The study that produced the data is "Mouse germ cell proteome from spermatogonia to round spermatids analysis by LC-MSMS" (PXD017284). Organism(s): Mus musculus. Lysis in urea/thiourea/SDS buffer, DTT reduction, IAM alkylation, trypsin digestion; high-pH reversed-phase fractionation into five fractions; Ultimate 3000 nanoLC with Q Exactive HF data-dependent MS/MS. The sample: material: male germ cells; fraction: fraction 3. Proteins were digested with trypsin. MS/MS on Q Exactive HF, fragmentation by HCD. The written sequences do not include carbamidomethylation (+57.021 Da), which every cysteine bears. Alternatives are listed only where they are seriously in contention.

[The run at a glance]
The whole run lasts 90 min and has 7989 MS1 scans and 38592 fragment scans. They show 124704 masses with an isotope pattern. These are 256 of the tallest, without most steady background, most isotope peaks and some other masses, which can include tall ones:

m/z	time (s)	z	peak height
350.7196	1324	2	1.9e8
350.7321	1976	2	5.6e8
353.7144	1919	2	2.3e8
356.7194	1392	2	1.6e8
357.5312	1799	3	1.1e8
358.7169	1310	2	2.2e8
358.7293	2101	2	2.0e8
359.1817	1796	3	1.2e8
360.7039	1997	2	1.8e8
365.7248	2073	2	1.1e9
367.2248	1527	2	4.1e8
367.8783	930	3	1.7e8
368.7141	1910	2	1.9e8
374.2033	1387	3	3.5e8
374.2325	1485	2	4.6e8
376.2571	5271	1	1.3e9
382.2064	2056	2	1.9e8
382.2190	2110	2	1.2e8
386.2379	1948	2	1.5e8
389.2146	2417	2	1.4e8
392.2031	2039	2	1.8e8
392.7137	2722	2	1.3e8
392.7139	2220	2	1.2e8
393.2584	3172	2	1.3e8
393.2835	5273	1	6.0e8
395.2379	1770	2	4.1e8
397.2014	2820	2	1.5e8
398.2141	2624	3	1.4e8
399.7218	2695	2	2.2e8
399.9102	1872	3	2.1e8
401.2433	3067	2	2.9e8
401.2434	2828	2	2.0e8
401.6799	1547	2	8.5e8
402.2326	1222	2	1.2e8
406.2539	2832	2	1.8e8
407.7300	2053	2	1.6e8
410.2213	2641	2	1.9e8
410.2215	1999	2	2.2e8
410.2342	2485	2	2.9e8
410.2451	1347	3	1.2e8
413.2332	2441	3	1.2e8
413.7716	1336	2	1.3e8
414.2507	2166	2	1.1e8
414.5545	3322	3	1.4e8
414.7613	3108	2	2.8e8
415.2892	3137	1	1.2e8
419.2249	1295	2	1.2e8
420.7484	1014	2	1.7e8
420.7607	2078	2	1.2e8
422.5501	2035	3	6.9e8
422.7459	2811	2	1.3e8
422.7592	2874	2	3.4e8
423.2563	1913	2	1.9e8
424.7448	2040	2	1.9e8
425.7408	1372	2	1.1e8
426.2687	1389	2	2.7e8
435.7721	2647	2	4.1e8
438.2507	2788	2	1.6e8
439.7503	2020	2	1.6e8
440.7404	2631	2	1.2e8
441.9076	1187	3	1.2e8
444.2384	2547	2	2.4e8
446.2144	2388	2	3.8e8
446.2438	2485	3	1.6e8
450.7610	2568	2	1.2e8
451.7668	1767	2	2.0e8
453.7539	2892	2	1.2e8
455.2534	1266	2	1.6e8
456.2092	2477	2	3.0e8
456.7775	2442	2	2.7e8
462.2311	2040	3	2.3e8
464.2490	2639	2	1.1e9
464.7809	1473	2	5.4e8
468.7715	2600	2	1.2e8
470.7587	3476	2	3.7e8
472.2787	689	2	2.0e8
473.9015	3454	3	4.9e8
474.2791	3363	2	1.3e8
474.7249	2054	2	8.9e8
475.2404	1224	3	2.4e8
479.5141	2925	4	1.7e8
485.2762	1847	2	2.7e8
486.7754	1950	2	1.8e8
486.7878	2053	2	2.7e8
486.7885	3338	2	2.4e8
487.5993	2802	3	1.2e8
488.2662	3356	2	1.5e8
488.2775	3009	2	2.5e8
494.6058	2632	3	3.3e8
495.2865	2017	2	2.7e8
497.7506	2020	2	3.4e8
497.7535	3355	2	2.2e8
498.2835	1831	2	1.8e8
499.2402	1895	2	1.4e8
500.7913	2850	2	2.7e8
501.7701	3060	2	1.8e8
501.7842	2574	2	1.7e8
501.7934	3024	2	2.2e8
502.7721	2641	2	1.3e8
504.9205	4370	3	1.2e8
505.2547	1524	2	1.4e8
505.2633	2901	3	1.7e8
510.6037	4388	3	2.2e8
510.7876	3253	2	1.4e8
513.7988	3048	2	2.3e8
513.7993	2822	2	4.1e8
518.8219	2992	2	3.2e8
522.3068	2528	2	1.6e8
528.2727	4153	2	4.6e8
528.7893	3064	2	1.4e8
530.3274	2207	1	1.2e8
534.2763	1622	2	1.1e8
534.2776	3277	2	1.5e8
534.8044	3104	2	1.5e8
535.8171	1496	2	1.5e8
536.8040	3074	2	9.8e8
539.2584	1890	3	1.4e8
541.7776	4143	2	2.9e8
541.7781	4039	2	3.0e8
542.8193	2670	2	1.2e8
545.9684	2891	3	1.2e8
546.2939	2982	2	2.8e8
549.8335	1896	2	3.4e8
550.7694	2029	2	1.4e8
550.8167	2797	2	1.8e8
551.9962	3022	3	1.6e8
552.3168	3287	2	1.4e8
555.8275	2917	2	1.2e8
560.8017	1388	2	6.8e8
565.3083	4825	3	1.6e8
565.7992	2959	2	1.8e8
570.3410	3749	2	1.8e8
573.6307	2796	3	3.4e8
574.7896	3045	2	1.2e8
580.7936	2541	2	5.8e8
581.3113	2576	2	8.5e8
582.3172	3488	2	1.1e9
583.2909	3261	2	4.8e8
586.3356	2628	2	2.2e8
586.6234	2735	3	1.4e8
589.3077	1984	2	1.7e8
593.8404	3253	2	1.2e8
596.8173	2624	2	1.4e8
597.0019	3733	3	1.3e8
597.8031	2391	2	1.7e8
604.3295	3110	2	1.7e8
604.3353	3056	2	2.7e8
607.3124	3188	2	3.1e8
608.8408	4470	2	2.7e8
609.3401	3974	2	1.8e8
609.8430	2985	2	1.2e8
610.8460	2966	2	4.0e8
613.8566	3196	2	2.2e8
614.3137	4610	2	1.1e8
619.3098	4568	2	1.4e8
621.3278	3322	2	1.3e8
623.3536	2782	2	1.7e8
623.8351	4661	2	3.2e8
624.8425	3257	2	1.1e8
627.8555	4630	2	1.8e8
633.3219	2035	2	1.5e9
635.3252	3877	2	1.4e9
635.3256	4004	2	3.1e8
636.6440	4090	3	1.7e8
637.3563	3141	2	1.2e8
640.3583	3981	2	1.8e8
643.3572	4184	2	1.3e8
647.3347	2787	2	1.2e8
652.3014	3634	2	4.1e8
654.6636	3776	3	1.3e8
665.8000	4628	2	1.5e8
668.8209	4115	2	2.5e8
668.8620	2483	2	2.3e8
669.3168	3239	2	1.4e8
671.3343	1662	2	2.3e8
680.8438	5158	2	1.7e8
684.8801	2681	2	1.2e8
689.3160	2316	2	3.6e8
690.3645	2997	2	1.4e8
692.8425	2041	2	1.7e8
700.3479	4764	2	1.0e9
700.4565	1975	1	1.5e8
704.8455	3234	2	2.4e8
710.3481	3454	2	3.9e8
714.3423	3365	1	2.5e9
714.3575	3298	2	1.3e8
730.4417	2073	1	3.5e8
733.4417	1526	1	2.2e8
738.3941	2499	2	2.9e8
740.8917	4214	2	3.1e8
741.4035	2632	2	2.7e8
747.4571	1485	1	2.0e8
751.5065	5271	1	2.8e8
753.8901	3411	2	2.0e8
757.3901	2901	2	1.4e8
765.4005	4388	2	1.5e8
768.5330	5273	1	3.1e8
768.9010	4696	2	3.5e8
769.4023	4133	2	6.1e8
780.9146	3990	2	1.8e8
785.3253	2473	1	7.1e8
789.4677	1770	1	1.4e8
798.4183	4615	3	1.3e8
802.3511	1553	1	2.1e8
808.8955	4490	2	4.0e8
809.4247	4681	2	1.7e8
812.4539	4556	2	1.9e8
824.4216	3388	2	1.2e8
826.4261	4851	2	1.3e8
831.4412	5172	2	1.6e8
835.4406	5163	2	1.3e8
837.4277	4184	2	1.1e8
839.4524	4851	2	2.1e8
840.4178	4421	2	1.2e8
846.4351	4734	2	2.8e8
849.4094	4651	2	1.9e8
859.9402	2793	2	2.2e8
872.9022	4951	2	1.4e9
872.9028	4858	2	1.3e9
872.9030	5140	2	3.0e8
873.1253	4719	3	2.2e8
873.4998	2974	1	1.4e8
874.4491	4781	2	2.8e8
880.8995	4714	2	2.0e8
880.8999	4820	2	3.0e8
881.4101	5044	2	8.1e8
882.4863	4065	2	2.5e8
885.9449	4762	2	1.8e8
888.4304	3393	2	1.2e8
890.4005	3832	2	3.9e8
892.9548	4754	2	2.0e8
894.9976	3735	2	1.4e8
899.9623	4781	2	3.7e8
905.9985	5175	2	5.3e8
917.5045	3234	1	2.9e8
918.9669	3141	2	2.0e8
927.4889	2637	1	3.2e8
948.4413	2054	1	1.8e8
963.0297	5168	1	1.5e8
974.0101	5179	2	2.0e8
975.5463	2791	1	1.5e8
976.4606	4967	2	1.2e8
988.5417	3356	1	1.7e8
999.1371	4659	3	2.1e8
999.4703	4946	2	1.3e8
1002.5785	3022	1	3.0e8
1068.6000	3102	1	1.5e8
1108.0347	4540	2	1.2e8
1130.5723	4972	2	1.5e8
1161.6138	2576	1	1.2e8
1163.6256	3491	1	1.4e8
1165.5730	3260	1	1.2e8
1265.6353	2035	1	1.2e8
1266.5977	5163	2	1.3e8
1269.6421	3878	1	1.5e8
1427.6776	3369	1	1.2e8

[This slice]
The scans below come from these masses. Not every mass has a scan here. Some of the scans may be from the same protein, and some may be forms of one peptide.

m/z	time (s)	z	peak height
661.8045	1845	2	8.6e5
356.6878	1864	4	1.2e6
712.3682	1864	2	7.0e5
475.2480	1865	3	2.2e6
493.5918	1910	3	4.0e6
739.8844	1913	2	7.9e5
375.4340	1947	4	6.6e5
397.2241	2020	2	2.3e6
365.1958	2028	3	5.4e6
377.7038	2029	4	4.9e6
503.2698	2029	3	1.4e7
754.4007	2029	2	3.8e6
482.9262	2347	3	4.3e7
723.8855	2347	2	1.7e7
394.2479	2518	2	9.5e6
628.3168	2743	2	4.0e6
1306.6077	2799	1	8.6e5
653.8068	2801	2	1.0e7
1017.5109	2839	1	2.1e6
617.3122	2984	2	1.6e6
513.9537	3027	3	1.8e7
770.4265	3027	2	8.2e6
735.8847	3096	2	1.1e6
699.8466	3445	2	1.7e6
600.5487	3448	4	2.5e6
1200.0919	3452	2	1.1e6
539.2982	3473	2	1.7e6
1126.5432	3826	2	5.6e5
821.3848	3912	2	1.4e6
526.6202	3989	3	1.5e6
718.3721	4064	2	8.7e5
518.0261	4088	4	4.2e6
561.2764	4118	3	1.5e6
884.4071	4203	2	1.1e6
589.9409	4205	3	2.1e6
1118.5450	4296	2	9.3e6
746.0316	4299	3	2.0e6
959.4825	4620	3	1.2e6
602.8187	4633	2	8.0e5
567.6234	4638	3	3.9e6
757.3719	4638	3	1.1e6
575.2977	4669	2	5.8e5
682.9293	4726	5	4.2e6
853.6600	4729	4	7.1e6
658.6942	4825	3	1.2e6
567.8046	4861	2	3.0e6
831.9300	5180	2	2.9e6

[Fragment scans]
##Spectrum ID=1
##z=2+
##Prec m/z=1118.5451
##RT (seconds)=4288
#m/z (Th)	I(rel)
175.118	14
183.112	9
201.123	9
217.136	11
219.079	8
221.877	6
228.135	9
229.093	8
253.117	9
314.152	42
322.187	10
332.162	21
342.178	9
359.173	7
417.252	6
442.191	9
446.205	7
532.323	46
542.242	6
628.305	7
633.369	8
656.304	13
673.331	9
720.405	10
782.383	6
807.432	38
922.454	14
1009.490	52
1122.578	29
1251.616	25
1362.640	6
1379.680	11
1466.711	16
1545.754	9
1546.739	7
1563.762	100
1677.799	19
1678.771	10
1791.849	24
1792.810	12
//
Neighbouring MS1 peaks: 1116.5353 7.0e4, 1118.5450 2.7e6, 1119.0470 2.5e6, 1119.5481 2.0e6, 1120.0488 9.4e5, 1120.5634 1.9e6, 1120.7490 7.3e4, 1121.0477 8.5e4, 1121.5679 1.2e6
Annotation: y14 1563.762; y9 1009.490; y4 532.323; b3-18 314.152; y7 807.432; y10 1122.578; y11 1251.616; y16 1791.849; b3 332.162; y15 1677.799; y13 1466.711; y8 922.454; y1 175.118; b6-17 656.304; y12 1379.680; y6 720.405; y2 322.187; internal IN 228.135; internal PSQE 442.191; b6 673.331; internal INN 342.178; b2-18 183.112; b2 201.123; y14-18 1545.754; internal SM 219.079; internal NN 229.093; y5 633.369; y14-17 1546.739; internal MIN 359.173; internal SMIN 446.205; y14^2 782.383; y12-17 1362.640
Proposed peptide: ISMINNPSQEISDSSTPIFR (0.99)
From: UDP-glucose:glycoprotein glucosyltransferase 1 (Uggt1, Q6P5E4)

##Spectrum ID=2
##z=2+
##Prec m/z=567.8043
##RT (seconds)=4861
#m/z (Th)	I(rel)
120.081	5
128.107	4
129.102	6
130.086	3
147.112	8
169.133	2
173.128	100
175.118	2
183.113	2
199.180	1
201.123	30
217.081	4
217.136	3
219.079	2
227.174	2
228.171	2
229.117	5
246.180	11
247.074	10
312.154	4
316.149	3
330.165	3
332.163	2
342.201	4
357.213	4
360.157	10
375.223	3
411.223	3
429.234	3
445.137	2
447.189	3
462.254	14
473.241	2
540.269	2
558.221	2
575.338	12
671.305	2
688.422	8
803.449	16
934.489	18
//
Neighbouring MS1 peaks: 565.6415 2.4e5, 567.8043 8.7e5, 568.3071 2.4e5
Annotation: a2 173.128; b2 201.123; y8 934.489; y7 803.449; y4 462.254; y5 575.338; y2 246.180; internal MD 247.074; internal LMD 360.157; y6 688.422; y1 147.112; y1-18 129.102; internal DI 229.117; internal DIL 342.201; internal LSE-18 312.154; internal SE 217.081; y3-18 357.213; b4 447.189; internal LSE 330.165; y1-17 130.086; internal DILS 429.234; y3 375.223; internal SEV 316.149; internal LMDI 473.241; internal MD-28 219.079; b3 332.163; internal IL 227.174; y2-18 228.171; b2-18 183.113; internal IL-28 199.180
Proposed peptide: SLMDILSEVK (0.99)
From: Ubiquitin-like modifier-activating enzyme 6 (Uba6, Q8C7R4)

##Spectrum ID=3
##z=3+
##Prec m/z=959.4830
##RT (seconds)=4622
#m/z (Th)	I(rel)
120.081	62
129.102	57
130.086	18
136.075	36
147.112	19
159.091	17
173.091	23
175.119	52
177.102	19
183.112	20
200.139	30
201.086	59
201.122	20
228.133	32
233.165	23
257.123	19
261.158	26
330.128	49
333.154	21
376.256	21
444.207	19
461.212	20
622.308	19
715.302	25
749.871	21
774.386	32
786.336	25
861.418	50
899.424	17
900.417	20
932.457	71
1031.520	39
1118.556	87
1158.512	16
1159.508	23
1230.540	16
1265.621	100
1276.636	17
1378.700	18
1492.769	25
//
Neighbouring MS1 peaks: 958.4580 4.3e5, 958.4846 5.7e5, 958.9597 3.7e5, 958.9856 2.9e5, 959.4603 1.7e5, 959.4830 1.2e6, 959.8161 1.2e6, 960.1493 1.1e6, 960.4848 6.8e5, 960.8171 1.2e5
Annotation: y11 1265.621; y10 1118.556; y8 932.457; imm(F) 120.081; b2 201.086; y1 175.119; y7 861.418; b3 330.128; y9 1031.520; imm(Y) 136.075; internal IN 228.133; y6 774.386; internal IN-28 200.139; internal IF 261.158; a2 173.091; internal IF-28 233.165; b13^2 749.871; y12 1378.700
Proposed peptide: AEEVKQDKDDIINIFSVASGHLYER (0.99)
From: UDP-glucose:glycoprotein glucosyltransferase 1 (Uggt1, Q6P5E4)

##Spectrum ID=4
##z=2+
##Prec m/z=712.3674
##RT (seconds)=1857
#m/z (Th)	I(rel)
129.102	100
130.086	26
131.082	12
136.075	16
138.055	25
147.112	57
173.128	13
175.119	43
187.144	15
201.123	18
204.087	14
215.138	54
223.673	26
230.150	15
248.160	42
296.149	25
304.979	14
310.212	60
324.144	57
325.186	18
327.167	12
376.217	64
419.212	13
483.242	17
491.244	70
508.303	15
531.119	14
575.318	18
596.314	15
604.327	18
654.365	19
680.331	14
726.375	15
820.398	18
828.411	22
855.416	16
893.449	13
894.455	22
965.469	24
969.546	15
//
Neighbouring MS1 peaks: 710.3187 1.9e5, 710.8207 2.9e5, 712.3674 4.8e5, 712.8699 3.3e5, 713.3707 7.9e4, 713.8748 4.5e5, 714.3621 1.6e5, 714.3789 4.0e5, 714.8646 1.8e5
Annotation: y1-18 129.102; y5 491.244; y4 376.217; b3-18 310.212; y1 147.112; b2 215.138; y2 248.160; y1-17 130.086; y9 965.469; y8 828.411; y6 604.327; y9^2 483.242; a2 187.144; b5 596.314; y2-18 230.150
Proposed peptide: LTIMHSHIN[Deamidated]GATK (0.99)
From: E3 ubiquitin/ISG15 ligase TRIM25 (Trim25, Q61510)

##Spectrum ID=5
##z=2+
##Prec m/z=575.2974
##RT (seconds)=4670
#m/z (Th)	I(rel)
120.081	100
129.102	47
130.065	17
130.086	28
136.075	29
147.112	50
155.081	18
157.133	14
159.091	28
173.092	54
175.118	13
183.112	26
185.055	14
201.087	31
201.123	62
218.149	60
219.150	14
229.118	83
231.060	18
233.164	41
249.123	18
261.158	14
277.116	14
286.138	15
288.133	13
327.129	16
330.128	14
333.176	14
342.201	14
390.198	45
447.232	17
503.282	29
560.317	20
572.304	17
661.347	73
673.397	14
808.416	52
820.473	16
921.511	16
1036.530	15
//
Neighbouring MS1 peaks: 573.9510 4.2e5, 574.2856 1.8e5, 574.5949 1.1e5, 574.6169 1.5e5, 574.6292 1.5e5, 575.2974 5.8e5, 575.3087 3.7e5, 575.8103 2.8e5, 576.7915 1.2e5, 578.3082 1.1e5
Annotation: imm(F) 120.081; y1 147.112; y1-18 129.102; imm(W) 159.091; y1-17 130.086; y5 560.317; b2 231.060; y4 447.232; y7 820.473; b3 330.128; y6 673.397
Proposed peptide: DDVFIIGGWK (0.99)
From: Kelch-like protein 11 (Klhl11, Q8CE33)

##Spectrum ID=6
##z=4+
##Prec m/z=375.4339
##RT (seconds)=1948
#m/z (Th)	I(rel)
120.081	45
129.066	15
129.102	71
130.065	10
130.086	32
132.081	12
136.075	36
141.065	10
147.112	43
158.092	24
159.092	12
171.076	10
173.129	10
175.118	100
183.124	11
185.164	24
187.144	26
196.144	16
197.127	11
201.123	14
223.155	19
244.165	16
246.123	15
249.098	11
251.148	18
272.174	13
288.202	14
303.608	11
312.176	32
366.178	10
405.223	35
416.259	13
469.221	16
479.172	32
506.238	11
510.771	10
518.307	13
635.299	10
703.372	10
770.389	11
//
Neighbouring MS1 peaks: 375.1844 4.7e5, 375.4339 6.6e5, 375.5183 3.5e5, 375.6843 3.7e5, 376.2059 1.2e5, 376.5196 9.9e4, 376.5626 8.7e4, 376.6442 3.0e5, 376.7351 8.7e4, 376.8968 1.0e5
Annotation: y1 175.118; imm(F) 120.081; y3-64 405.223; y1-17 158.092; y3 469.221; y4-64 518.307; internal HLD 366.178
Proposed peptide: TNAQHLDHIM[Oxidation]FR (0.60)
From: Phosphoacetylglucosamine mutase (Pgm3, Q9CYR6), if the peptide is right

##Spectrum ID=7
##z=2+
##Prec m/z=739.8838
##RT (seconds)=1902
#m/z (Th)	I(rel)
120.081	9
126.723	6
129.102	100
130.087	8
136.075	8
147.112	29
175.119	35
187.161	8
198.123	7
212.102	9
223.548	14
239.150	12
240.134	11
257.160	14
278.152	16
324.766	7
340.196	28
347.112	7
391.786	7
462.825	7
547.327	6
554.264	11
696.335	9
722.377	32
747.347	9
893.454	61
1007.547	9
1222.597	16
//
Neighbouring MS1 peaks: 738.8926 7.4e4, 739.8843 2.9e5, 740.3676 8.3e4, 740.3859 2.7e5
Annotation: y1-18 129.102; y7 893.454; y1 147.112; b3-18 340.196; y2 278.152; y10 1222.597; b2 257.160; b2-18 239.150; b2-17 240.134; y4 554.264; internal PNKFEM 747.347; internal PN 212.102; imm(F) 120.081; y1-17 130.087
Proposed peptide: KQTDIPNKFEMK (0.90)
From: E3 ubiquitin-protein ligase NEDD4 (Nedd4, P46935)

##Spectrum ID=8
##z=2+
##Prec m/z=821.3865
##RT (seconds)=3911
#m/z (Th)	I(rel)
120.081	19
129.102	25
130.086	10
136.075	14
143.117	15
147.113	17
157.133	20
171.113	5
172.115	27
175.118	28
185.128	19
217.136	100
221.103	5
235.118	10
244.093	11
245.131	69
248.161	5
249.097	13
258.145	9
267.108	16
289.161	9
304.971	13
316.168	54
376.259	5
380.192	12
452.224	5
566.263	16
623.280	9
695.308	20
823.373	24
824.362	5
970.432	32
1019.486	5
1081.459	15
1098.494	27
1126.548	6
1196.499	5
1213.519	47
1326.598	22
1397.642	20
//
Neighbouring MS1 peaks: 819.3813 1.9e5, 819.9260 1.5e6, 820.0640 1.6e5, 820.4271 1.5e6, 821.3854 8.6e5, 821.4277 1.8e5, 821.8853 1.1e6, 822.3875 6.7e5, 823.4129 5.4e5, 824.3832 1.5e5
Annotation: a2 217.136; b2 245.131; b3 316.168; y9 1213.519; y7 970.432; y1 175.118; y8 1098.494; y6 823.373; y10 1326.598; y11 1397.642; internal LA-28 157.133; y5 695.308; imm(F) 120.081; internal LA 185.128; y4 566.263; y8-17 1081.459; imm(Y) 136.075; internal DQ 244.093; y2 289.161; y3 452.224; y9-17 1196.499
Proposed peptide: MLALDQFQENYNR (0.99)
From: Ubiquitin-like modifier-activating enzyme 6 (Uba6, Q8C7R4)

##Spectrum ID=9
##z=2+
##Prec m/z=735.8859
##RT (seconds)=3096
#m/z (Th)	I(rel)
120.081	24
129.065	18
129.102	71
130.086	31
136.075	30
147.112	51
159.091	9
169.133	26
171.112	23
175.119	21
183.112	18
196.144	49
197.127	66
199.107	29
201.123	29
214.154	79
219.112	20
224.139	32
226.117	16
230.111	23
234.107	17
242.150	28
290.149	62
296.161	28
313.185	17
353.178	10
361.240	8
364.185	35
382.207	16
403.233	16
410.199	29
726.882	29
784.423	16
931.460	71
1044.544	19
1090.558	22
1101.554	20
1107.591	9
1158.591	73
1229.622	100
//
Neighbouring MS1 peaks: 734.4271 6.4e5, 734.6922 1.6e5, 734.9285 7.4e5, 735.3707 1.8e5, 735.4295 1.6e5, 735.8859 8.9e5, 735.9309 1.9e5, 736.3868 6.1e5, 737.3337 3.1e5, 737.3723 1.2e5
Annotation: y12 1229.622; a2 214.154; y11 1158.591; y8 931.460; y3 364.185; b2-18 224.139; parent-18^2 726.882; internal PT 199.107; b5-17 410.199; b3-17 296.161; b2 242.150; imm(F) 120.081; internal GI 171.112; b11-17 1090.558; y10 1101.554; y9 1044.544; internal AG 129.065; b3 313.185; internal PQ 226.117; b4-17 353.178; b11 1107.591
Proposed peptide: QLAGGIGERPQPTF (0.90)
From: Phosphoacetylglucosamine mutase (Pgm3, Q9CYR6)

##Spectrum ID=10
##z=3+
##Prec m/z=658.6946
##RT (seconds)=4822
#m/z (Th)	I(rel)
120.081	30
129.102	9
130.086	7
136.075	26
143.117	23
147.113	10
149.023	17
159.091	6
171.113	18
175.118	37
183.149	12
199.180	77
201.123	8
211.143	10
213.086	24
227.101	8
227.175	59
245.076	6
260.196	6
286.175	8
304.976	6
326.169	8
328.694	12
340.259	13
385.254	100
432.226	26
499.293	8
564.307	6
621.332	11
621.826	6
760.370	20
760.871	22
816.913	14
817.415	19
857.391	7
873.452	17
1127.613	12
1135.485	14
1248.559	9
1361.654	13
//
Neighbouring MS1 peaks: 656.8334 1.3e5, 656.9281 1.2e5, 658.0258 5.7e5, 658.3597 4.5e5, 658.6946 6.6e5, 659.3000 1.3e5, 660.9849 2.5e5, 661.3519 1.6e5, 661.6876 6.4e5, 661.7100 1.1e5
Annotation: y3 385.254; a2 199.180; b2 227.175; y1 175.118; imm(Y) 136.075; internal DP 213.086; y12^2 13C 760.871; y12^2 760.370; y13^2 13C 817.415; y14^2 873.452; y13^2 816.913; b3 340.259; internal PL-28 183.149; y5^2 328.694; y10^2 621.332; internal PL 211.143; y8^2 499.293; internal DPL 326.169; internal DE 245.076
Proposed peptide: LLLLYDEDILDRDPLR via the M+2 peak (0.99)
From: GON-4-like protein (Gon4l, Q9DB00)

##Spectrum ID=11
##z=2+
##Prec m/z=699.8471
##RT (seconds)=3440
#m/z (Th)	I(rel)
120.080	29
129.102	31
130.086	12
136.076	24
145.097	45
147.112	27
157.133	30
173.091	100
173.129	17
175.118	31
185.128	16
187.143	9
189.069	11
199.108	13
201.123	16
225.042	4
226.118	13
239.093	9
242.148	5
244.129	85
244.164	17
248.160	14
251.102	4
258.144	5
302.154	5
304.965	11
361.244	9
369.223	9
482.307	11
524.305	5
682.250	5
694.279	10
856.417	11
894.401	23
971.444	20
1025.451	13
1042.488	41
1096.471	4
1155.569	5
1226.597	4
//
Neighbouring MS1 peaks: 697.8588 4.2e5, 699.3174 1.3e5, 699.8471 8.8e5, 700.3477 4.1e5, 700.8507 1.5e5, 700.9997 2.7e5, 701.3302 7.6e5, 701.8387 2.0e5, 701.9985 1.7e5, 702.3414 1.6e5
Annotation: b2 173.091; b3 244.129; a2 145.097; y9 1042.488; y1-18 129.102; internal AI-28 157.133; y1 147.112; imm(Y) 136.076; y8 971.444; internal AI 185.128; y2 248.160; y9-17 1025.451; b3-18 226.118; y1-17 130.086; y7 856.417; y3 361.244; y4 524.305; y10 1155.569; y11 1226.597
Proposed peptide: TAAIAN[Deamidated]SMNYLTK (0.90); TAAIANSMN[Deamidated]YLTK (0.05)
Positional isomers that this scan does not fully resolve.
From: UDP-glucose:glycoprotein glucosyltransferase 1 (Uggt1, Q6P5E4)

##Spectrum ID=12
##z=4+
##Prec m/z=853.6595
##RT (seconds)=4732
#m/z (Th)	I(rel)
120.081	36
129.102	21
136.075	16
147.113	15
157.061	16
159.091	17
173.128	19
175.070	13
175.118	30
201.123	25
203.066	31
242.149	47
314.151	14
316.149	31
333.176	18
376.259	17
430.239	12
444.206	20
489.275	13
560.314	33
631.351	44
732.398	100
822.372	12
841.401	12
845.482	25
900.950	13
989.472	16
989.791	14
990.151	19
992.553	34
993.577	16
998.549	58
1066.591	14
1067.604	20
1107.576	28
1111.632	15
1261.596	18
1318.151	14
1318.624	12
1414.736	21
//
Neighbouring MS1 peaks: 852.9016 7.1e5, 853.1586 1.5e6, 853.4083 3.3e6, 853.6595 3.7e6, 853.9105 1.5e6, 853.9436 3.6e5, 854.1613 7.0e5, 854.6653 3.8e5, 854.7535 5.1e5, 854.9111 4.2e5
Annotation: y7 732.398; internal LQ 242.149; y6 631.351; imm(F) 120.081; y9 992.553; y5 560.314; b2 203.066; b3 316.149; y1 175.118; y10 1107.576; internal TV 201.123; y8 845.482; y13 1414.736; b4 444.206; internal TV-28 173.128; y22^2 1261.596; y26^3 989.472; a2 175.070; y4 489.275; y16^2 900.950; y22^3 841.401
Proposed peptide: SDLQMTVLSFEKDDDRN[Deamidated]GHIDFITAASNLR via the M+2 peak (0.90)
From: Ubiquitin-like modifier-activating enzyme 6 (Uba6, Q8C7R4)

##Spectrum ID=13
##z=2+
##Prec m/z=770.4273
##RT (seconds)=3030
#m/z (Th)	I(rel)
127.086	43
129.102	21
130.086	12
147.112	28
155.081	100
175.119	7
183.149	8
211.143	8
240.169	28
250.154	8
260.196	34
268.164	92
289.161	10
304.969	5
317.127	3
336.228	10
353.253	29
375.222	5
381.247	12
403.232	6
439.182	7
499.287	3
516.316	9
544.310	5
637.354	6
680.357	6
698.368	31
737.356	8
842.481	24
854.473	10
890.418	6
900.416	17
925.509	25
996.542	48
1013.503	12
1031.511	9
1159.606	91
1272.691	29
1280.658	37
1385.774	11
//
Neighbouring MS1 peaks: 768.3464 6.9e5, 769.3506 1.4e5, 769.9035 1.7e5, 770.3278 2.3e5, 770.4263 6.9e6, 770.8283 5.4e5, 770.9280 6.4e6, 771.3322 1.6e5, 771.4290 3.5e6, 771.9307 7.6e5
Annotation: b2 155.081; b3 268.164; y10 1159.606; y9 996.542; a2 127.086; b12 1280.658; y2 260.196; y6 698.368; y11 1272.691; a4 353.253; y1 147.112; a3 240.169; y8 925.509; b8 842.481; y1-18 129.102; b4 381.247; y1-17 130.086; y12 1385.774; y7 854.473; a5 516.316; internal PL-28 183.149; internal PL 211.143; b3-18 250.154; internal PPED 439.182; y6-18 680.357; y3 375.222; b5 544.310
Proposed peptide: GPLLYAARPPEDLK (0.99)
From: Leucine-rich repeat-containing protein 47 (Lrrc47, Q505F5)

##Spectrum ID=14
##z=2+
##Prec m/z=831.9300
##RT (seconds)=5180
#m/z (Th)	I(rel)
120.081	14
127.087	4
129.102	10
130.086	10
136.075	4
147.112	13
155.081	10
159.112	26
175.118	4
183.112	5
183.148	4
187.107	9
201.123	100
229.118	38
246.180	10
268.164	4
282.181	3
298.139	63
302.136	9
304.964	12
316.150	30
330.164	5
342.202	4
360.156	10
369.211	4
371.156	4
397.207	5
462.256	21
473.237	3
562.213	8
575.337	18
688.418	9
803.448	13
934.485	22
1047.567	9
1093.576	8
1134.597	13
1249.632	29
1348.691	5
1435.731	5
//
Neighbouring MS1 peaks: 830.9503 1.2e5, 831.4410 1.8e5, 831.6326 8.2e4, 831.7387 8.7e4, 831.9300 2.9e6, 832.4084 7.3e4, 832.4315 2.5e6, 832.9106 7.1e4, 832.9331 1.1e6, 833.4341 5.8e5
Relative to scan 2, the neutral mass is about 528.25 Da heavier. The peaks in common include that scan's y1, y2, y4, y5, y6, y7 and y8.
Annotation: a2 201.123; b3-18 298.139; b2 229.118; b3 316.150; internal SV-28 159.112; y8 934.485; y4 462.256; y5 575.337; y10 1134.597; y7 803.448; y1 147.112; y1-18 129.102; y2 246.180; internal LMD 360.156; y1-17 130.086; y6 688.418; y9 1047.567; internal SV 187.107; b4-18 397.207; internal LSE 330.164; internal DIL 342.202; internal LMDI 473.237
Proposed peptide: DLSVNSLMDILSEVK (0.99)
From: Ubiquitin-like modifier-activating enzyme 6 (Uba6, Q8C7R4)

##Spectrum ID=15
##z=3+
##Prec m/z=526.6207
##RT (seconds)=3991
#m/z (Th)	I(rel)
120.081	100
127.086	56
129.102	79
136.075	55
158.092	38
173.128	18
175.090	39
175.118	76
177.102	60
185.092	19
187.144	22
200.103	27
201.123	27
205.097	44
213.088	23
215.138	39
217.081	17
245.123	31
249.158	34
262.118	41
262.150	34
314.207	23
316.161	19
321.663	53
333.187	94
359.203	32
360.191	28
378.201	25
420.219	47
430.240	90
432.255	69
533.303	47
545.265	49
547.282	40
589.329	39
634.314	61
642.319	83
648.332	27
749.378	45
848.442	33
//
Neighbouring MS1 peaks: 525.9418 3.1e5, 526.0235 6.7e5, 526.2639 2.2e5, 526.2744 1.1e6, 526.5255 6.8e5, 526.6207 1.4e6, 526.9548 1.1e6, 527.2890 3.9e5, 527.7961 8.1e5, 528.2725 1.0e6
Annotation: y4 430.240; y6 642.319; y1 175.118; imm(Y) 136.075; y6^2 321.663; y5 545.265; y1-17 158.092; a2 249.158; y2 262.150; y3 359.203; y2-17 245.123; b3-18 360.191; b3 378.201
Proposed peptide: LYTLILTDPDAPSR via the M+3 peak (0.99)
From: Phosphatidylethanolamine-binding protein 2 (Pbp2, Q8VIN1)

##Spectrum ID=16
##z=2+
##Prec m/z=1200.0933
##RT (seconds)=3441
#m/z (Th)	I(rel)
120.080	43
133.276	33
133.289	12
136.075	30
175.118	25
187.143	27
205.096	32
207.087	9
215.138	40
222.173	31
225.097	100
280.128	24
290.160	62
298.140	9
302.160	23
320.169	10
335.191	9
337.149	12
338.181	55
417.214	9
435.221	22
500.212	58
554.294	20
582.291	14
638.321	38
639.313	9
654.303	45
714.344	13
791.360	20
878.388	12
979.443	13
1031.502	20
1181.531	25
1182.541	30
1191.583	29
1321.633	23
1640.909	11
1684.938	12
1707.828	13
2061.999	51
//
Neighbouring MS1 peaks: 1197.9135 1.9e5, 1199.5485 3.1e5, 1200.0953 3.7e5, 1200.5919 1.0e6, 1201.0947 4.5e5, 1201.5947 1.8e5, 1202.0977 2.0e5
Annotation: b2 225.097; b3 338.181; y20 2061.999; y6 654.303; imm(F) 120.080; internal IT 215.138; internal GF 205.096; parent-17^2 1191.583; internal IT-28 187.143; y12 1321.633; y7 791.360; y20^2 1031.502; y9 979.443; y8 878.388; b3-18 320.169; y3 335.191; b2-18 207.087
Proposed peptide: HSLPSGLGLSETQITSHGFDSTK (0.90)
From: Arfaptin-1 (Arfip1, G5E8V9)

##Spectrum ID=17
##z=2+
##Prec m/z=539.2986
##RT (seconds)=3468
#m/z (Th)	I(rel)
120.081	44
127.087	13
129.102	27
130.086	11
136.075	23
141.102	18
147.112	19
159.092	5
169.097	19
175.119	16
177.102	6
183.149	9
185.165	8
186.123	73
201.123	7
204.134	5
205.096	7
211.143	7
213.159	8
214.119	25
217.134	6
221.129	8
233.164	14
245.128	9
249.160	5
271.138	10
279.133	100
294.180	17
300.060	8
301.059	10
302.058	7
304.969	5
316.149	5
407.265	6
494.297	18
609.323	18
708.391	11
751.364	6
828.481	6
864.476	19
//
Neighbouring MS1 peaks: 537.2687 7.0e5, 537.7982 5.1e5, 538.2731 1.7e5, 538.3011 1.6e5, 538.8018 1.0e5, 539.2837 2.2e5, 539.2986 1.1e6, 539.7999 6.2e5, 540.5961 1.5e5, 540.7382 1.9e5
Annotation: a2 186.123; imm(F) 120.081; y1-18 129.102; b2 214.119; y1 147.112; y8 864.476; y5 609.323; y4 494.297; y2 294.180; y6 708.391; y1-17 130.086; b3 271.138; internal SL 201.123; y3 407.265; internal N[Deamidated]SL 316.149
Proposed peptide: NVGVVN[Deamidated]SLFK (0.99)
From: Conserved oligomeric Golgi complex subunit 5 (Cog5, Q8C0L8)

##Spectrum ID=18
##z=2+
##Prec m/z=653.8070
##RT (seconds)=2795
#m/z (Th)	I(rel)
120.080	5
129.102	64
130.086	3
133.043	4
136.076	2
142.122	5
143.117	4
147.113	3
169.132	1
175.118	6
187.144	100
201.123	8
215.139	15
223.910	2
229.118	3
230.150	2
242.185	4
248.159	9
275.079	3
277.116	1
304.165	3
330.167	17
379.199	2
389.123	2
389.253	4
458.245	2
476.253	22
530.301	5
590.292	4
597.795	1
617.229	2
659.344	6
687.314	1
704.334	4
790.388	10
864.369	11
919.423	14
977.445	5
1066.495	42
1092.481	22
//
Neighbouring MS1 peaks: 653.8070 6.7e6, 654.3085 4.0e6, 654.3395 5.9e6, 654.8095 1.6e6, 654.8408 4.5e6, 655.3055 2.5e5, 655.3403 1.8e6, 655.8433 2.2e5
Annotation: a2 187.144; y1-18 129.102; y9 1092.481; y4 476.253; b3 330.167; b2 215.139; y7 864.369; y2 248.159; internal ID-28 201.123; y8 977.445; y6 704.334; imm(C(cam)) 133.043; y5 590.292; internal ID 229.118; y1-17 130.086; y1 147.113; internal CN 275.079; y2-18 230.150; y4-18 458.245; y3 379.199; internal CNN 389.123; y6-17 687.314
Proposed peptide: TIDLCNNPMTK (0.99)
From: UDP-glucose:glycoprotein glucosyltransferase 1 (Uggt1, Q6P5E4)

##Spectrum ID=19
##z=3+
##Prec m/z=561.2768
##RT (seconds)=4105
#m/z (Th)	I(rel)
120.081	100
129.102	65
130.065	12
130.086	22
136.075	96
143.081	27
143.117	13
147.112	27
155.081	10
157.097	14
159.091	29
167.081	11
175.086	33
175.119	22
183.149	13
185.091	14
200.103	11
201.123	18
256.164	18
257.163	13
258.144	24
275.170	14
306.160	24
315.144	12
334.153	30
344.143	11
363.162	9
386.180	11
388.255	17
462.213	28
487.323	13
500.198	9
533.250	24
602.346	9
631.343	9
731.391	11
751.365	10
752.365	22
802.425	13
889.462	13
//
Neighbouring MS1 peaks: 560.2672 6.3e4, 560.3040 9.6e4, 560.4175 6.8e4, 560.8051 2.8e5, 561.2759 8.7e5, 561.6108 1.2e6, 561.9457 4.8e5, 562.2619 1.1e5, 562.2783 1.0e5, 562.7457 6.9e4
Annotation: imm(F) 120.081; imm(Y) 136.075; y1-18 129.102; b2 334.153; imm(W) 159.091; b3 462.213; y1 147.112; y2-17 258.144; a2 306.160; b4 533.250; y1-17 130.086; y3 388.255; internal PS-28 157.097; y2 275.170; internal PS 185.091; y4 487.323; y8 889.462; y7 802.425; internal WQ 315.144; internal QA 200.103; internal PS-18 167.081; y6 731.391; internal WQA 386.180; internal EDV 344.143; internal PSAED 500.198; y5 602.346
Proposed peptide: FWQAYPSAEDVLQK (0.99)
From: Ubiquitin-like modifier-activating enzyme 6 (Uba6, Q8C7R4)

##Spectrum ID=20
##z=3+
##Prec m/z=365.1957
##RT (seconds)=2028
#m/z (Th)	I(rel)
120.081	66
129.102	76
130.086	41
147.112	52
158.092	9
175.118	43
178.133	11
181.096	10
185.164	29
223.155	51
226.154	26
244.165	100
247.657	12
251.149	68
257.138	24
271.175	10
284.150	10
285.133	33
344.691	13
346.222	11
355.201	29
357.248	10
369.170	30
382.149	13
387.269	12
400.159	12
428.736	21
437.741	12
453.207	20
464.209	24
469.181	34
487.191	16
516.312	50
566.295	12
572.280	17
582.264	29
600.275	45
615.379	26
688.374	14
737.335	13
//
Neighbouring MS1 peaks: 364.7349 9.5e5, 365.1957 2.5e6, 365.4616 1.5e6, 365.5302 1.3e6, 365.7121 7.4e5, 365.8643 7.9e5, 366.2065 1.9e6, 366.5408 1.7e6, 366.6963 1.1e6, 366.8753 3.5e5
Annotation: y2 244.165; y1-18 129.102; internal LH 251.149; imm(F) 120.081; y1 147.112; internal LH-28 223.155; b5 600.275; y1-17 130.086; b4-18 469.181; b2 285.133; b6^2 369.170; b5-18 582.264; y2-18 226.154; a2 257.138; internal N[Deamidated]SLH 453.207; a5 572.280; b4 487.191; b3-18 382.149; b6 737.335; y4^2 247.657; b3 400.159; y3 357.248
Proposed peptide: HFN[Deamidated]SLHIPK (0.99)
From: MKIAA0187 protein (Bms1, Q6ZQH0)

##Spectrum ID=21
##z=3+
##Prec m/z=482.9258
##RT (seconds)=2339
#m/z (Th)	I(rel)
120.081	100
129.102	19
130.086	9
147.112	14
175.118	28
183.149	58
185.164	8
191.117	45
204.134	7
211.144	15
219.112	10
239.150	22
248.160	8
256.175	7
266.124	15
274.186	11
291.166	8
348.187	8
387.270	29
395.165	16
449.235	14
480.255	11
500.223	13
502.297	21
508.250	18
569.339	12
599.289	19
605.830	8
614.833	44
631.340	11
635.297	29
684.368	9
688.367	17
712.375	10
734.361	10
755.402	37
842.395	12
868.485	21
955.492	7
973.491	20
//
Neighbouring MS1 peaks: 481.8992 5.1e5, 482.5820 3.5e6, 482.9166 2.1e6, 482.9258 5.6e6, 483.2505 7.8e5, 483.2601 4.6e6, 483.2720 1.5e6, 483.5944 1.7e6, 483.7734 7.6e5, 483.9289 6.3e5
Annotation: imm(F) 120.081; a2 191.117; y11^2 614.833; y3 387.270; y1 175.118; y4 502.297; y9 973.491; y12^2 688.367; y2 274.186; y5 631.340; b2 219.112; y11-18^2 605.830; y2-18 256.175
Proposed peptide: AFVRPSGTEDIVR (0.99)
From: Phosphoacetylglucosamine mutase (Pgm3, Q9CYR6)
Likely co-fragmented peptide: HQSFVLVGETGSGK, 3+, precursor 482.58. Ions: y1 147.112; y2 204.134; b2 266.124; y3 291.166; y4 348.187; y5 449.235; b4 500.223; b5 599.289; y7 635.297; b6 712.375; y8 734.361

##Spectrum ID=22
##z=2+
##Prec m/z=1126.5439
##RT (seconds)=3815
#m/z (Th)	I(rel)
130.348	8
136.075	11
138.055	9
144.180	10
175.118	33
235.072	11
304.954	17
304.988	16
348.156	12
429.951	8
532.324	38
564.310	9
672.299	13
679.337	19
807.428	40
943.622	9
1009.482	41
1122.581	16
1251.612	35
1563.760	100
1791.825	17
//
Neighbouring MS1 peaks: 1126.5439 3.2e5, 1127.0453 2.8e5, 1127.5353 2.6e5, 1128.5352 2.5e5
Compared with scan 1, this peptide measures about 16.00 Da heavier. Shared peaks include scan 1's y1, y4, y7, y9, y10, y11, y14 and y16. Moved by the same mass: that scan's b3 to 348.156.
Annotation: y14 1563.760; y9 1009.482; y7 807.428; y4 532.324; y11 1251.612; y1 175.118; y16 1791.825; y10 1122.581; b6-17 672.299; b3 348.156; internal SM[Oxidation] 235.072
Proposed peptide: ISM[Oxidation]INNPSQEISDSSTPIFR (0.90)
From: UDP-glucose:glycoprotein glucosyltransferase 1 (Uggt1, Q6P5E4)

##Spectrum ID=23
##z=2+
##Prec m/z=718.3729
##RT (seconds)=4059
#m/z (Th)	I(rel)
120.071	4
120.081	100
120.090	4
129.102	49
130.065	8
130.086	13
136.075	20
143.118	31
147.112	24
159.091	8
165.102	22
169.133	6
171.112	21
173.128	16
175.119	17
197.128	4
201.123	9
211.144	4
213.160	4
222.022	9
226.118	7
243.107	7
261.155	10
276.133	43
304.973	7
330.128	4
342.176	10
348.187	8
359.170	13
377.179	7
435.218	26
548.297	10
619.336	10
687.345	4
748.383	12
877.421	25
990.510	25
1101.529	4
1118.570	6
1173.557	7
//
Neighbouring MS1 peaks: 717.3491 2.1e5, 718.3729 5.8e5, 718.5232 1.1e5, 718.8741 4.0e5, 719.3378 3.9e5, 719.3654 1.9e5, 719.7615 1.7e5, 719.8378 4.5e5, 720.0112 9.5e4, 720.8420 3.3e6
Annotation: imm(F) 120.081; y1-18 129.102; internal FQ 276.133; a2 143.118; y4 435.218; y9 990.510; y8 877.421; y1 147.112; b2 171.112; internal LS-28 173.128; y1-17 130.086; y7 748.383; y5 548.297; y2 261.155; y6 619.336; internal LS 201.123; y3 348.187; y10 1118.570; y10-17 1101.529; internal EEA 330.128
Proposed peptide: AVFQLEEALSSNK (0.99)
From: Ubiquitin-like modifier-activating enzyme 6 (Uba6, Q8C7R4)

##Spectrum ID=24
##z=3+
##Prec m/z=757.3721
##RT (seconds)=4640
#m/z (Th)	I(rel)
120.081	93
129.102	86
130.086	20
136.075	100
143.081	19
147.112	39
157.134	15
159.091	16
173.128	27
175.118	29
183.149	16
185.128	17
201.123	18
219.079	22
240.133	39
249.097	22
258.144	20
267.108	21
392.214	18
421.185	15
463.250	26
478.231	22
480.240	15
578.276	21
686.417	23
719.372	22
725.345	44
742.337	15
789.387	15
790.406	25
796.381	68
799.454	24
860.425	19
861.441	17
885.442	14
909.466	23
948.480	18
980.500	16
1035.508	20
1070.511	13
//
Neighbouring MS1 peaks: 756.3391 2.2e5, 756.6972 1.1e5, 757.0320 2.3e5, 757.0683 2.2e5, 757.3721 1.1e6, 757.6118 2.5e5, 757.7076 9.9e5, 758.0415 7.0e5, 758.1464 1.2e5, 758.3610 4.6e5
Annotation: imm(F) 120.081; y1-18 129.102; y8 796.381; y7 725.345; y1 147.112; y5 463.250; y9 909.466; y6 578.276; y1-17 130.086; b2 143.081; y4 392.214; y10 980.500; internal PAHD 421.185
Proposed peptide: AAN[Deamidated]MIPAHDSPLAALAFDASGTK (0.45)
From: WD repeat domain phosphoinositide-interacting protein 2 (Wipi2, Q80W47), if the peptide is right

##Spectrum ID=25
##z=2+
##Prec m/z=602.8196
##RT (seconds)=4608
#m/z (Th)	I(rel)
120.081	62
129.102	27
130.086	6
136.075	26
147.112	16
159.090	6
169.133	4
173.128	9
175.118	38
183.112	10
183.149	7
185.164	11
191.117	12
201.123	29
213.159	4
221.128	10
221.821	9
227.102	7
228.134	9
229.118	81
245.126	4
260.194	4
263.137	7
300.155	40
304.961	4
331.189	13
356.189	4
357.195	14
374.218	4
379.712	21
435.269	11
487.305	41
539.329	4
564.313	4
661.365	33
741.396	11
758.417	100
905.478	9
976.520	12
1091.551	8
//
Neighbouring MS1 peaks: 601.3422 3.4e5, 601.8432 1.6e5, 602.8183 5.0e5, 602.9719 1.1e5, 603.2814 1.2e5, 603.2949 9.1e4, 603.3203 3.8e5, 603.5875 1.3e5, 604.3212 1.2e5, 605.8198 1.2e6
Annotation: y6 758.417; b2 229.118; imm(F) 120.081; b3 300.155; y1 175.118; y5 661.365; a2 201.123; y6^2 379.712; y5^2 331.189; y8 976.520; y3 435.269; y6-17 741.396; y7 905.478; y9 1091.551; internal PE 227.102; internal FP 245.126; y4 564.313
Proposed peptide: LDAFPPELFR (0.99)
From: Leucine-rich repeat-containing protein 47 (Lrrc47, Q505F5)

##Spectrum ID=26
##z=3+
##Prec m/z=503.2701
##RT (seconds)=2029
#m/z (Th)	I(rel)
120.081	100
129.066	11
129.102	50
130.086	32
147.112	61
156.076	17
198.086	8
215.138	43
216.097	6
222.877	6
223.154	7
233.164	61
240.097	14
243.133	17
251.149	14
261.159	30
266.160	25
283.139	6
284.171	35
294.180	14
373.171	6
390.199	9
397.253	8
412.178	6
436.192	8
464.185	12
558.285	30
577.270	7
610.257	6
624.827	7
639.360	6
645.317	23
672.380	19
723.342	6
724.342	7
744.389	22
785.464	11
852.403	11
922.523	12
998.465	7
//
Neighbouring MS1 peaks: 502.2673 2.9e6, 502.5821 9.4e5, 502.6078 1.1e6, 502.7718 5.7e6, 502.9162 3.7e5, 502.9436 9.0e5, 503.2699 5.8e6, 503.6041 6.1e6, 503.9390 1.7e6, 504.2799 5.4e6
Annotation: imm(F) 120.081; y1 147.112; internal LF-28 233.164; y1-18 129.102; a2 215.138; y2 284.171; y1-17 130.086; internal LF 261.159; y2-18 266.160; y5 672.380; b2 243.133; internal HL 251.149; y7 922.523; y6 785.464; y3 397.253; internal QS-18 198.086; internal HL-28 223.154; y10-17^2 624.827; b6 723.342; internal QS 216.097
Proposed peptide: IEQSQHLFQIHK (0.99)
From: Arfaptin-1 (Arfip1, G5E8V9)

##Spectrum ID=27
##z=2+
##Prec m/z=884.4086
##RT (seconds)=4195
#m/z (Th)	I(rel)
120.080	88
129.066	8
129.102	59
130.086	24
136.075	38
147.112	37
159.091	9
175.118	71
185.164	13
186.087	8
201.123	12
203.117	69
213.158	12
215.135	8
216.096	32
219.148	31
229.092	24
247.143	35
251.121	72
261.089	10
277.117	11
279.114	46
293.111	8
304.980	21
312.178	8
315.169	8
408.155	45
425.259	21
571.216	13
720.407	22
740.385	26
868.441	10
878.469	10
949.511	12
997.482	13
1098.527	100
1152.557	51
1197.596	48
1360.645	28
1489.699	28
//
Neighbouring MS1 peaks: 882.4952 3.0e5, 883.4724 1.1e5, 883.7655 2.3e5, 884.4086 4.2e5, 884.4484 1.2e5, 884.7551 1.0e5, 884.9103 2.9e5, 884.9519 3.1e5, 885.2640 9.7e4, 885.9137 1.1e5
Annotation: y8 1098.527; imm(F) 120.080; a2 251.121; y1 175.118; y9 1197.596; b2 279.114; b3 408.155; imm(Y) 136.075; y10 1360.645; y11 1489.699; y5 740.385; y3 425.259; y7 997.482; b4 571.216; internal VT 201.123; y6 868.441; internal ME 261.089; imm(W) 159.091; y2 312.178; internal EY 293.111
Proposed peptide: FMEYVTEQWELHR (0.99)
From: Protein regulator of cytokinesis 1 (Prc1, Q99K43)

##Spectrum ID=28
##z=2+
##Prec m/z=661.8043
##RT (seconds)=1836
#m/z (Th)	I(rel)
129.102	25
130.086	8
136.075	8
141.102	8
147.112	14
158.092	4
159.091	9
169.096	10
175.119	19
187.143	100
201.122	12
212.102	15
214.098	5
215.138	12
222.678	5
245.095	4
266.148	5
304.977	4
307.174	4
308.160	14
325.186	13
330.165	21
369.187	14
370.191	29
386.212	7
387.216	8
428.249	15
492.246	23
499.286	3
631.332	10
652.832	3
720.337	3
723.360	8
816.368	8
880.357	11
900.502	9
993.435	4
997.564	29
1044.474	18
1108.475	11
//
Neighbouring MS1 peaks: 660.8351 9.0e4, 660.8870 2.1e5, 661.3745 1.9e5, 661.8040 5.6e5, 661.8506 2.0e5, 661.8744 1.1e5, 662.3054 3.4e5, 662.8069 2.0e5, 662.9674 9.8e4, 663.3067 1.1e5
Compared with scan 18, the neutral mass is about 15.99 Da heavier. The peaks in common include that scan's b2, b3 and y1. Shifted by that mass: that scan's y4 to 492.246, y6 to 720.337, y7 to 880.357, y8 to 993.435, y9 to 1108.475.
Annotation: a2 187.143; y1-18 129.102; y4 492.246; b3 330.165; y9-64 1044.474; y4-64 428.249; y1 147.112; b2 215.138; y7 880.357; y9 1108.475; y7-64 816.368; y1-17 130.086; y8 993.435; y6 720.337
Proposed peptide: TIDLCNNPM[Oxidation]TK (0.99)
From: UDP-glucose:glycoprotein glucosyltransferase 1 (Uggt1, Q6P5E4)

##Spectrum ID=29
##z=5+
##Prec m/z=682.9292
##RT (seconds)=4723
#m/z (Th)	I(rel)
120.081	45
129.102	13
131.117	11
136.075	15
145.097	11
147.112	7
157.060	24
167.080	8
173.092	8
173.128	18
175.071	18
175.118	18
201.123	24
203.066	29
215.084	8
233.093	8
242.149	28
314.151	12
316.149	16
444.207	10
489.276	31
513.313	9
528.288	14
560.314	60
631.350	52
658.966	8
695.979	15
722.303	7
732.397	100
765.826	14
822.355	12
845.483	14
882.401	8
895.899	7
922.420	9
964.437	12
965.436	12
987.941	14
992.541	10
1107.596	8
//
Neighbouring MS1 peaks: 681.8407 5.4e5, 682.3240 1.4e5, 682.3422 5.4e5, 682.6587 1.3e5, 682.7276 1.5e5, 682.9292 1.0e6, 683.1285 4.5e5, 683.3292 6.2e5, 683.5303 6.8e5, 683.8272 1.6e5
Annotation: y7 732.397; y5 560.314; y6 631.350; imm(F) 120.081; y4 489.276; b2 203.066; internal LQ 242.149; internal TV 201.123; a2 175.071; internal TV-28 173.128; y1 175.118; b3 316.149; y8 845.483; internal TA-28 145.097; y9 992.541; b4 444.207; internal TA 173.092; internal MT 233.093; internal MT-18 215.084
Proposed peptide: SDLQMTVLSFEKDDDRN[Deamidated]GHIDFITAASNLR via the M+1 peak (0.90)
From: Ubiquitin-like modifier-activating enzyme 6 (Uba6, Q8C7R4)

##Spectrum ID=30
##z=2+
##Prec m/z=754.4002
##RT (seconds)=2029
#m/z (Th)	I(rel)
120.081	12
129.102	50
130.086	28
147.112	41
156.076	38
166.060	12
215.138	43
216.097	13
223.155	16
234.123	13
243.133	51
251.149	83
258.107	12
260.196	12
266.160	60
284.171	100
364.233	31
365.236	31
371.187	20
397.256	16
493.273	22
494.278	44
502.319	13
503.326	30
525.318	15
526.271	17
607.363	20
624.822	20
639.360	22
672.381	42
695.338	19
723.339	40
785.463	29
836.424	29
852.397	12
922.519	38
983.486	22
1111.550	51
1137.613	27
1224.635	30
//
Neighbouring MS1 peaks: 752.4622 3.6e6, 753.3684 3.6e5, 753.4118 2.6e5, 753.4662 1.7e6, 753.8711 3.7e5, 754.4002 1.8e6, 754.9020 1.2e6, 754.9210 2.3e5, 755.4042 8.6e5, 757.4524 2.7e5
The same neutral mass as scan 26, at another charge and at about the same time. The peaks in common include scan 26's b2, b6, y1, y2, y3, y5, y6 and y7.
Annotation: y2 284.171; internal HL 251.149; y2-18 266.160; b9 1111.550; b2 243.133; y1-18 129.102; a2 215.138; y5 672.381; y1 147.112; b6 723.339; y7 922.519; b10 1224.635; b7 836.424; y6 785.463; y1-17 130.086; y9 1137.613; b8 983.486; b3 371.187; y10-17^2 624.822; y3 397.256; internal HL-28 223.155; internal QS 216.097; internal EQ 258.107; imm(F) 120.081
Proposed peptide: IEQSQHLFQIHK (0.99)
From: Arfaptin-1 (Arfip1, G5E8V9)

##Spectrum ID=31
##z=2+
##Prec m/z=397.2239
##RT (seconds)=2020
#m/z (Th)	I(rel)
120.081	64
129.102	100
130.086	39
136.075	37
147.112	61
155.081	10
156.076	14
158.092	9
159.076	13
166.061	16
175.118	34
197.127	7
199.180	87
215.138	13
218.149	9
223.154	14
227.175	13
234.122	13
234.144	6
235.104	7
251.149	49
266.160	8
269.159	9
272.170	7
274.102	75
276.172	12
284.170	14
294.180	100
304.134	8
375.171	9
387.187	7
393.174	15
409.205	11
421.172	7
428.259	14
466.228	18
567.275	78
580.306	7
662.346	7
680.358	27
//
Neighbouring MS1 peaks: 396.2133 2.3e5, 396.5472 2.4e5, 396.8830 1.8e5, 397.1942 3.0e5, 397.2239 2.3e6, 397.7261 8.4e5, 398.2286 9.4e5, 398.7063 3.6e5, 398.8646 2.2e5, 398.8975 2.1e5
Annotation: y1-18 129.102; y2 294.180; a2 199.180; y5 567.275; internal TGD 274.102; imm(F) 120.081; y1 147.112; y1-17 130.086; y6 680.358; y4 466.228; internal IT 215.138; b2 227.175; internal TG 159.076; y2-18 276.172; y3 409.205; internal TGDF 421.172; internal IT-18 197.127; y6-18 662.346; internal ITGD 387.187
Proposed peptide: IITGDFK (0.95)
From: TELO2-interacting protein 1 homolog (Tti1, Q91V83)

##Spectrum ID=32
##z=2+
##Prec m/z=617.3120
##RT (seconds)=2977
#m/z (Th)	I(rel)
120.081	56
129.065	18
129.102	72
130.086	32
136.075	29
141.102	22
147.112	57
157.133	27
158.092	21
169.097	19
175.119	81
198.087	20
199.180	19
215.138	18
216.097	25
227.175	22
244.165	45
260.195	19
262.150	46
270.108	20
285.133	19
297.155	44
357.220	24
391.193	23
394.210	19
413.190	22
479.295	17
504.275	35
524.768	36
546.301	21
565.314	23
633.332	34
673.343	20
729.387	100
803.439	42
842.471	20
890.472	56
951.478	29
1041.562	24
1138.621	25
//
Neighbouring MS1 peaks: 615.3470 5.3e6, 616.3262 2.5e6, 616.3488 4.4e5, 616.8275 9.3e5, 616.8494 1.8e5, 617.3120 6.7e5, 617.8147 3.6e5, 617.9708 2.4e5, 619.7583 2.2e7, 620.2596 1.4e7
Annotation: y1 175.119; y7 890.472; y2 262.150; y6 803.439; y4 504.275; b3 216.097; y3 391.193; y1-17 158.092; b3-18 198.087; b2 129.065
Proposed peptide: AGSQSWLIESR (0.99)
From: GON-4-like protein (Gon4l, Q9DB00)
Likely co-fragmented peptide: FHQFLVSETESGNISR, 3+, precursor 617.64. Ions: b2 285.133; b3 413.190; y5 546.301; y6 633.332; b5 673.343

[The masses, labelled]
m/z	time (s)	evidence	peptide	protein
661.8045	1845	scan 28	TIDLCNNPM[Oxidation]TK	Uggt1
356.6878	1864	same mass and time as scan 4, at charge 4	LTIMHSHIN[Deamidated]GATK	Trim25
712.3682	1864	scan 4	LTIMHSHIN[Deamidated]GATK	Trim25
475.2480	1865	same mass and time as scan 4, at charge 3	LTIMHSHIN[Deamidated]GATK	Trim25
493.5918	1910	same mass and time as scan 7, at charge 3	KQTDIPNKFEMK	Nedd4
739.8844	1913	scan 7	KQTDIPNKFEMK	Nedd4
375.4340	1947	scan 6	TNAQHLDHIM[Oxidation]FR (uncertain)	Pgm3, if the peptide is right
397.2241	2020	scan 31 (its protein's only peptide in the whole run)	IITGDFK	Tti1 (rests on one peptide)
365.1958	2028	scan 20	HFN[Deamidated]SLHIPK	Bms1
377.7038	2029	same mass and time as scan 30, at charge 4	IEQSQHLFQIHK	Arfip1
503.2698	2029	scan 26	IEQSQHLFQIHK	Arfip1
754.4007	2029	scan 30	IEQSQHLFQIHK	Arfip1
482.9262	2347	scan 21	AFVRPSGTEDIVR	Pgm3
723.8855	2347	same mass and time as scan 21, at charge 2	AFVRPSGTEDIVR	Pgm3
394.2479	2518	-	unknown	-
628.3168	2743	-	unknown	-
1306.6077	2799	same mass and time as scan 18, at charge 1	TIDLCNNPMTK	Uggt1
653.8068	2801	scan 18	TIDLCNNPMTK	Uggt1
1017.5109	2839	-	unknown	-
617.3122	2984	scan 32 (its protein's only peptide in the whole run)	AGSQSWLIESR	Gon4l (rests on one peptide)
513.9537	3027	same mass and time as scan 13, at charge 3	GPLLYAARPPEDLK	Lrrc47
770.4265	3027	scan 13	GPLLYAARPPEDLK	Lrrc47
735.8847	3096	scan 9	QLAGGIGERPQPTF	Pgm3
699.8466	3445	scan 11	TAAIAN[Deamidated]SMNYLTK (site uncertain)	Uggt1
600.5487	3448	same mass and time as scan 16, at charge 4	HSLPSGLGLSETQITSHGFDSTK	Arfip1
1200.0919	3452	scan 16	HSLPSGLGLSETQITSHGFDSTK	Arfip1
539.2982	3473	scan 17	NVGVVN[Deamidated]SLFK	Cog5
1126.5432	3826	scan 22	ISM[Oxidation]INNPSQEISDSSTPIFR	Uggt1
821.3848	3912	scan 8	MLALDQFQENYNR	Uba6
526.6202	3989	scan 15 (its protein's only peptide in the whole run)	LYTLILTDPDAPSR via the M+3 peak	Pbp2 (rests on one peptide)
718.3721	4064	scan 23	AVFQLEEALSSNK	Uba6
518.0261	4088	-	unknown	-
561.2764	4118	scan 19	FWQAYPSAEDVLQK	Uba6
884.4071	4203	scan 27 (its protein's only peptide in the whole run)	FMEYVTEQWELHR	Prc1 (rests on one peptide)
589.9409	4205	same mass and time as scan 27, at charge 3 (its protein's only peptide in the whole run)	FMEYVTEQWELHR	Prc1 (rests on one peptide)
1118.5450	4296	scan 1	ISMINNPSQEISDSSTPIFR	Uggt1
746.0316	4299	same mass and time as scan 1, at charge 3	ISMINNPSQEISDSSTPIFR	Uggt1
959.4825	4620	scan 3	AEEVKQDKDDIINIFSVASGHLYER	Uggt1
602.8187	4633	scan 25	LDAFPPELFR	Lrrc47
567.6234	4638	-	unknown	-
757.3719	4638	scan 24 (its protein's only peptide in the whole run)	AAN[Deamidated]MIPAHDSPLAALAFDASGTK (only a guess)	Wipi2, if the peptide is right (rests on one peptide)
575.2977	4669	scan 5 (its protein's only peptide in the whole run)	DDVFIIGGWK	Klhl11 (rests on one peptide)
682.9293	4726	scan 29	SDLQMTVLSFEKDDDRN[Deamidated]GHIDFITAASNLR via the M+1 peak	Uba6
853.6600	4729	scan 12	SDLQMTVLSFEKDDDRN[Deamidated]GHIDFITAASNLR via the M+2 peak	Uba6
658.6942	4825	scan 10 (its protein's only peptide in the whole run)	LLLLYDEDILDRDPLR via the M+2 peak	Gon4l (rests on one peptide)
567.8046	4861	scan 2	SLMDILSEVK	Uba6
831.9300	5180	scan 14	DLSVNSLMDILSEVK	Uba6

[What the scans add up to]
- Scans 1, 3, 11, 18, 22 and 28: 4 peptides of UDP-glucose:glycoprotein glucosyltransferase 1 (Uggt1, Q6P5E4). These scans cover residues 732-744, 793-812, 1245-1269 and 1489-1499 of its 1551 residues.
- Scans 2, 8, 12, 14, 19, 23 and 29: 6 peptides of Ubiquitin-like modifier-activating enzyme 6 (Uba6, Q8C7R4). These scans cover residues 329-341, 659-672, 777-791, 824-836 and 840-869 of its 1053 residues.
- Scans 9 and 21: 2 peptides of Phosphoacetylglucosamine mutase (Pgm3, Q9CYR6). These scans cover residues 493-505 and 529-542 of its 542 residues. Scan 6 may belong here too.
- Scans 10 and 32: 2 peptides of GON-4-like protein (Gon4l, Q9DB00). These scans cover residues 1632-1647 and 2092-2102 of its 2260 residues.
- Scans 13 and 25: 2 peptides of Leucine-rich repeat-containing protein 47 (Lrrc47, Q505F5). These scans cover residues 167-176 and 384-397 of its 581 residues.
- Scans 16, 26 and 30: 2 peptides of Arfaptin-1 (Arfip1, G5E8V9). These scans cover residues 35-57 and 290-301 of its 373 residues.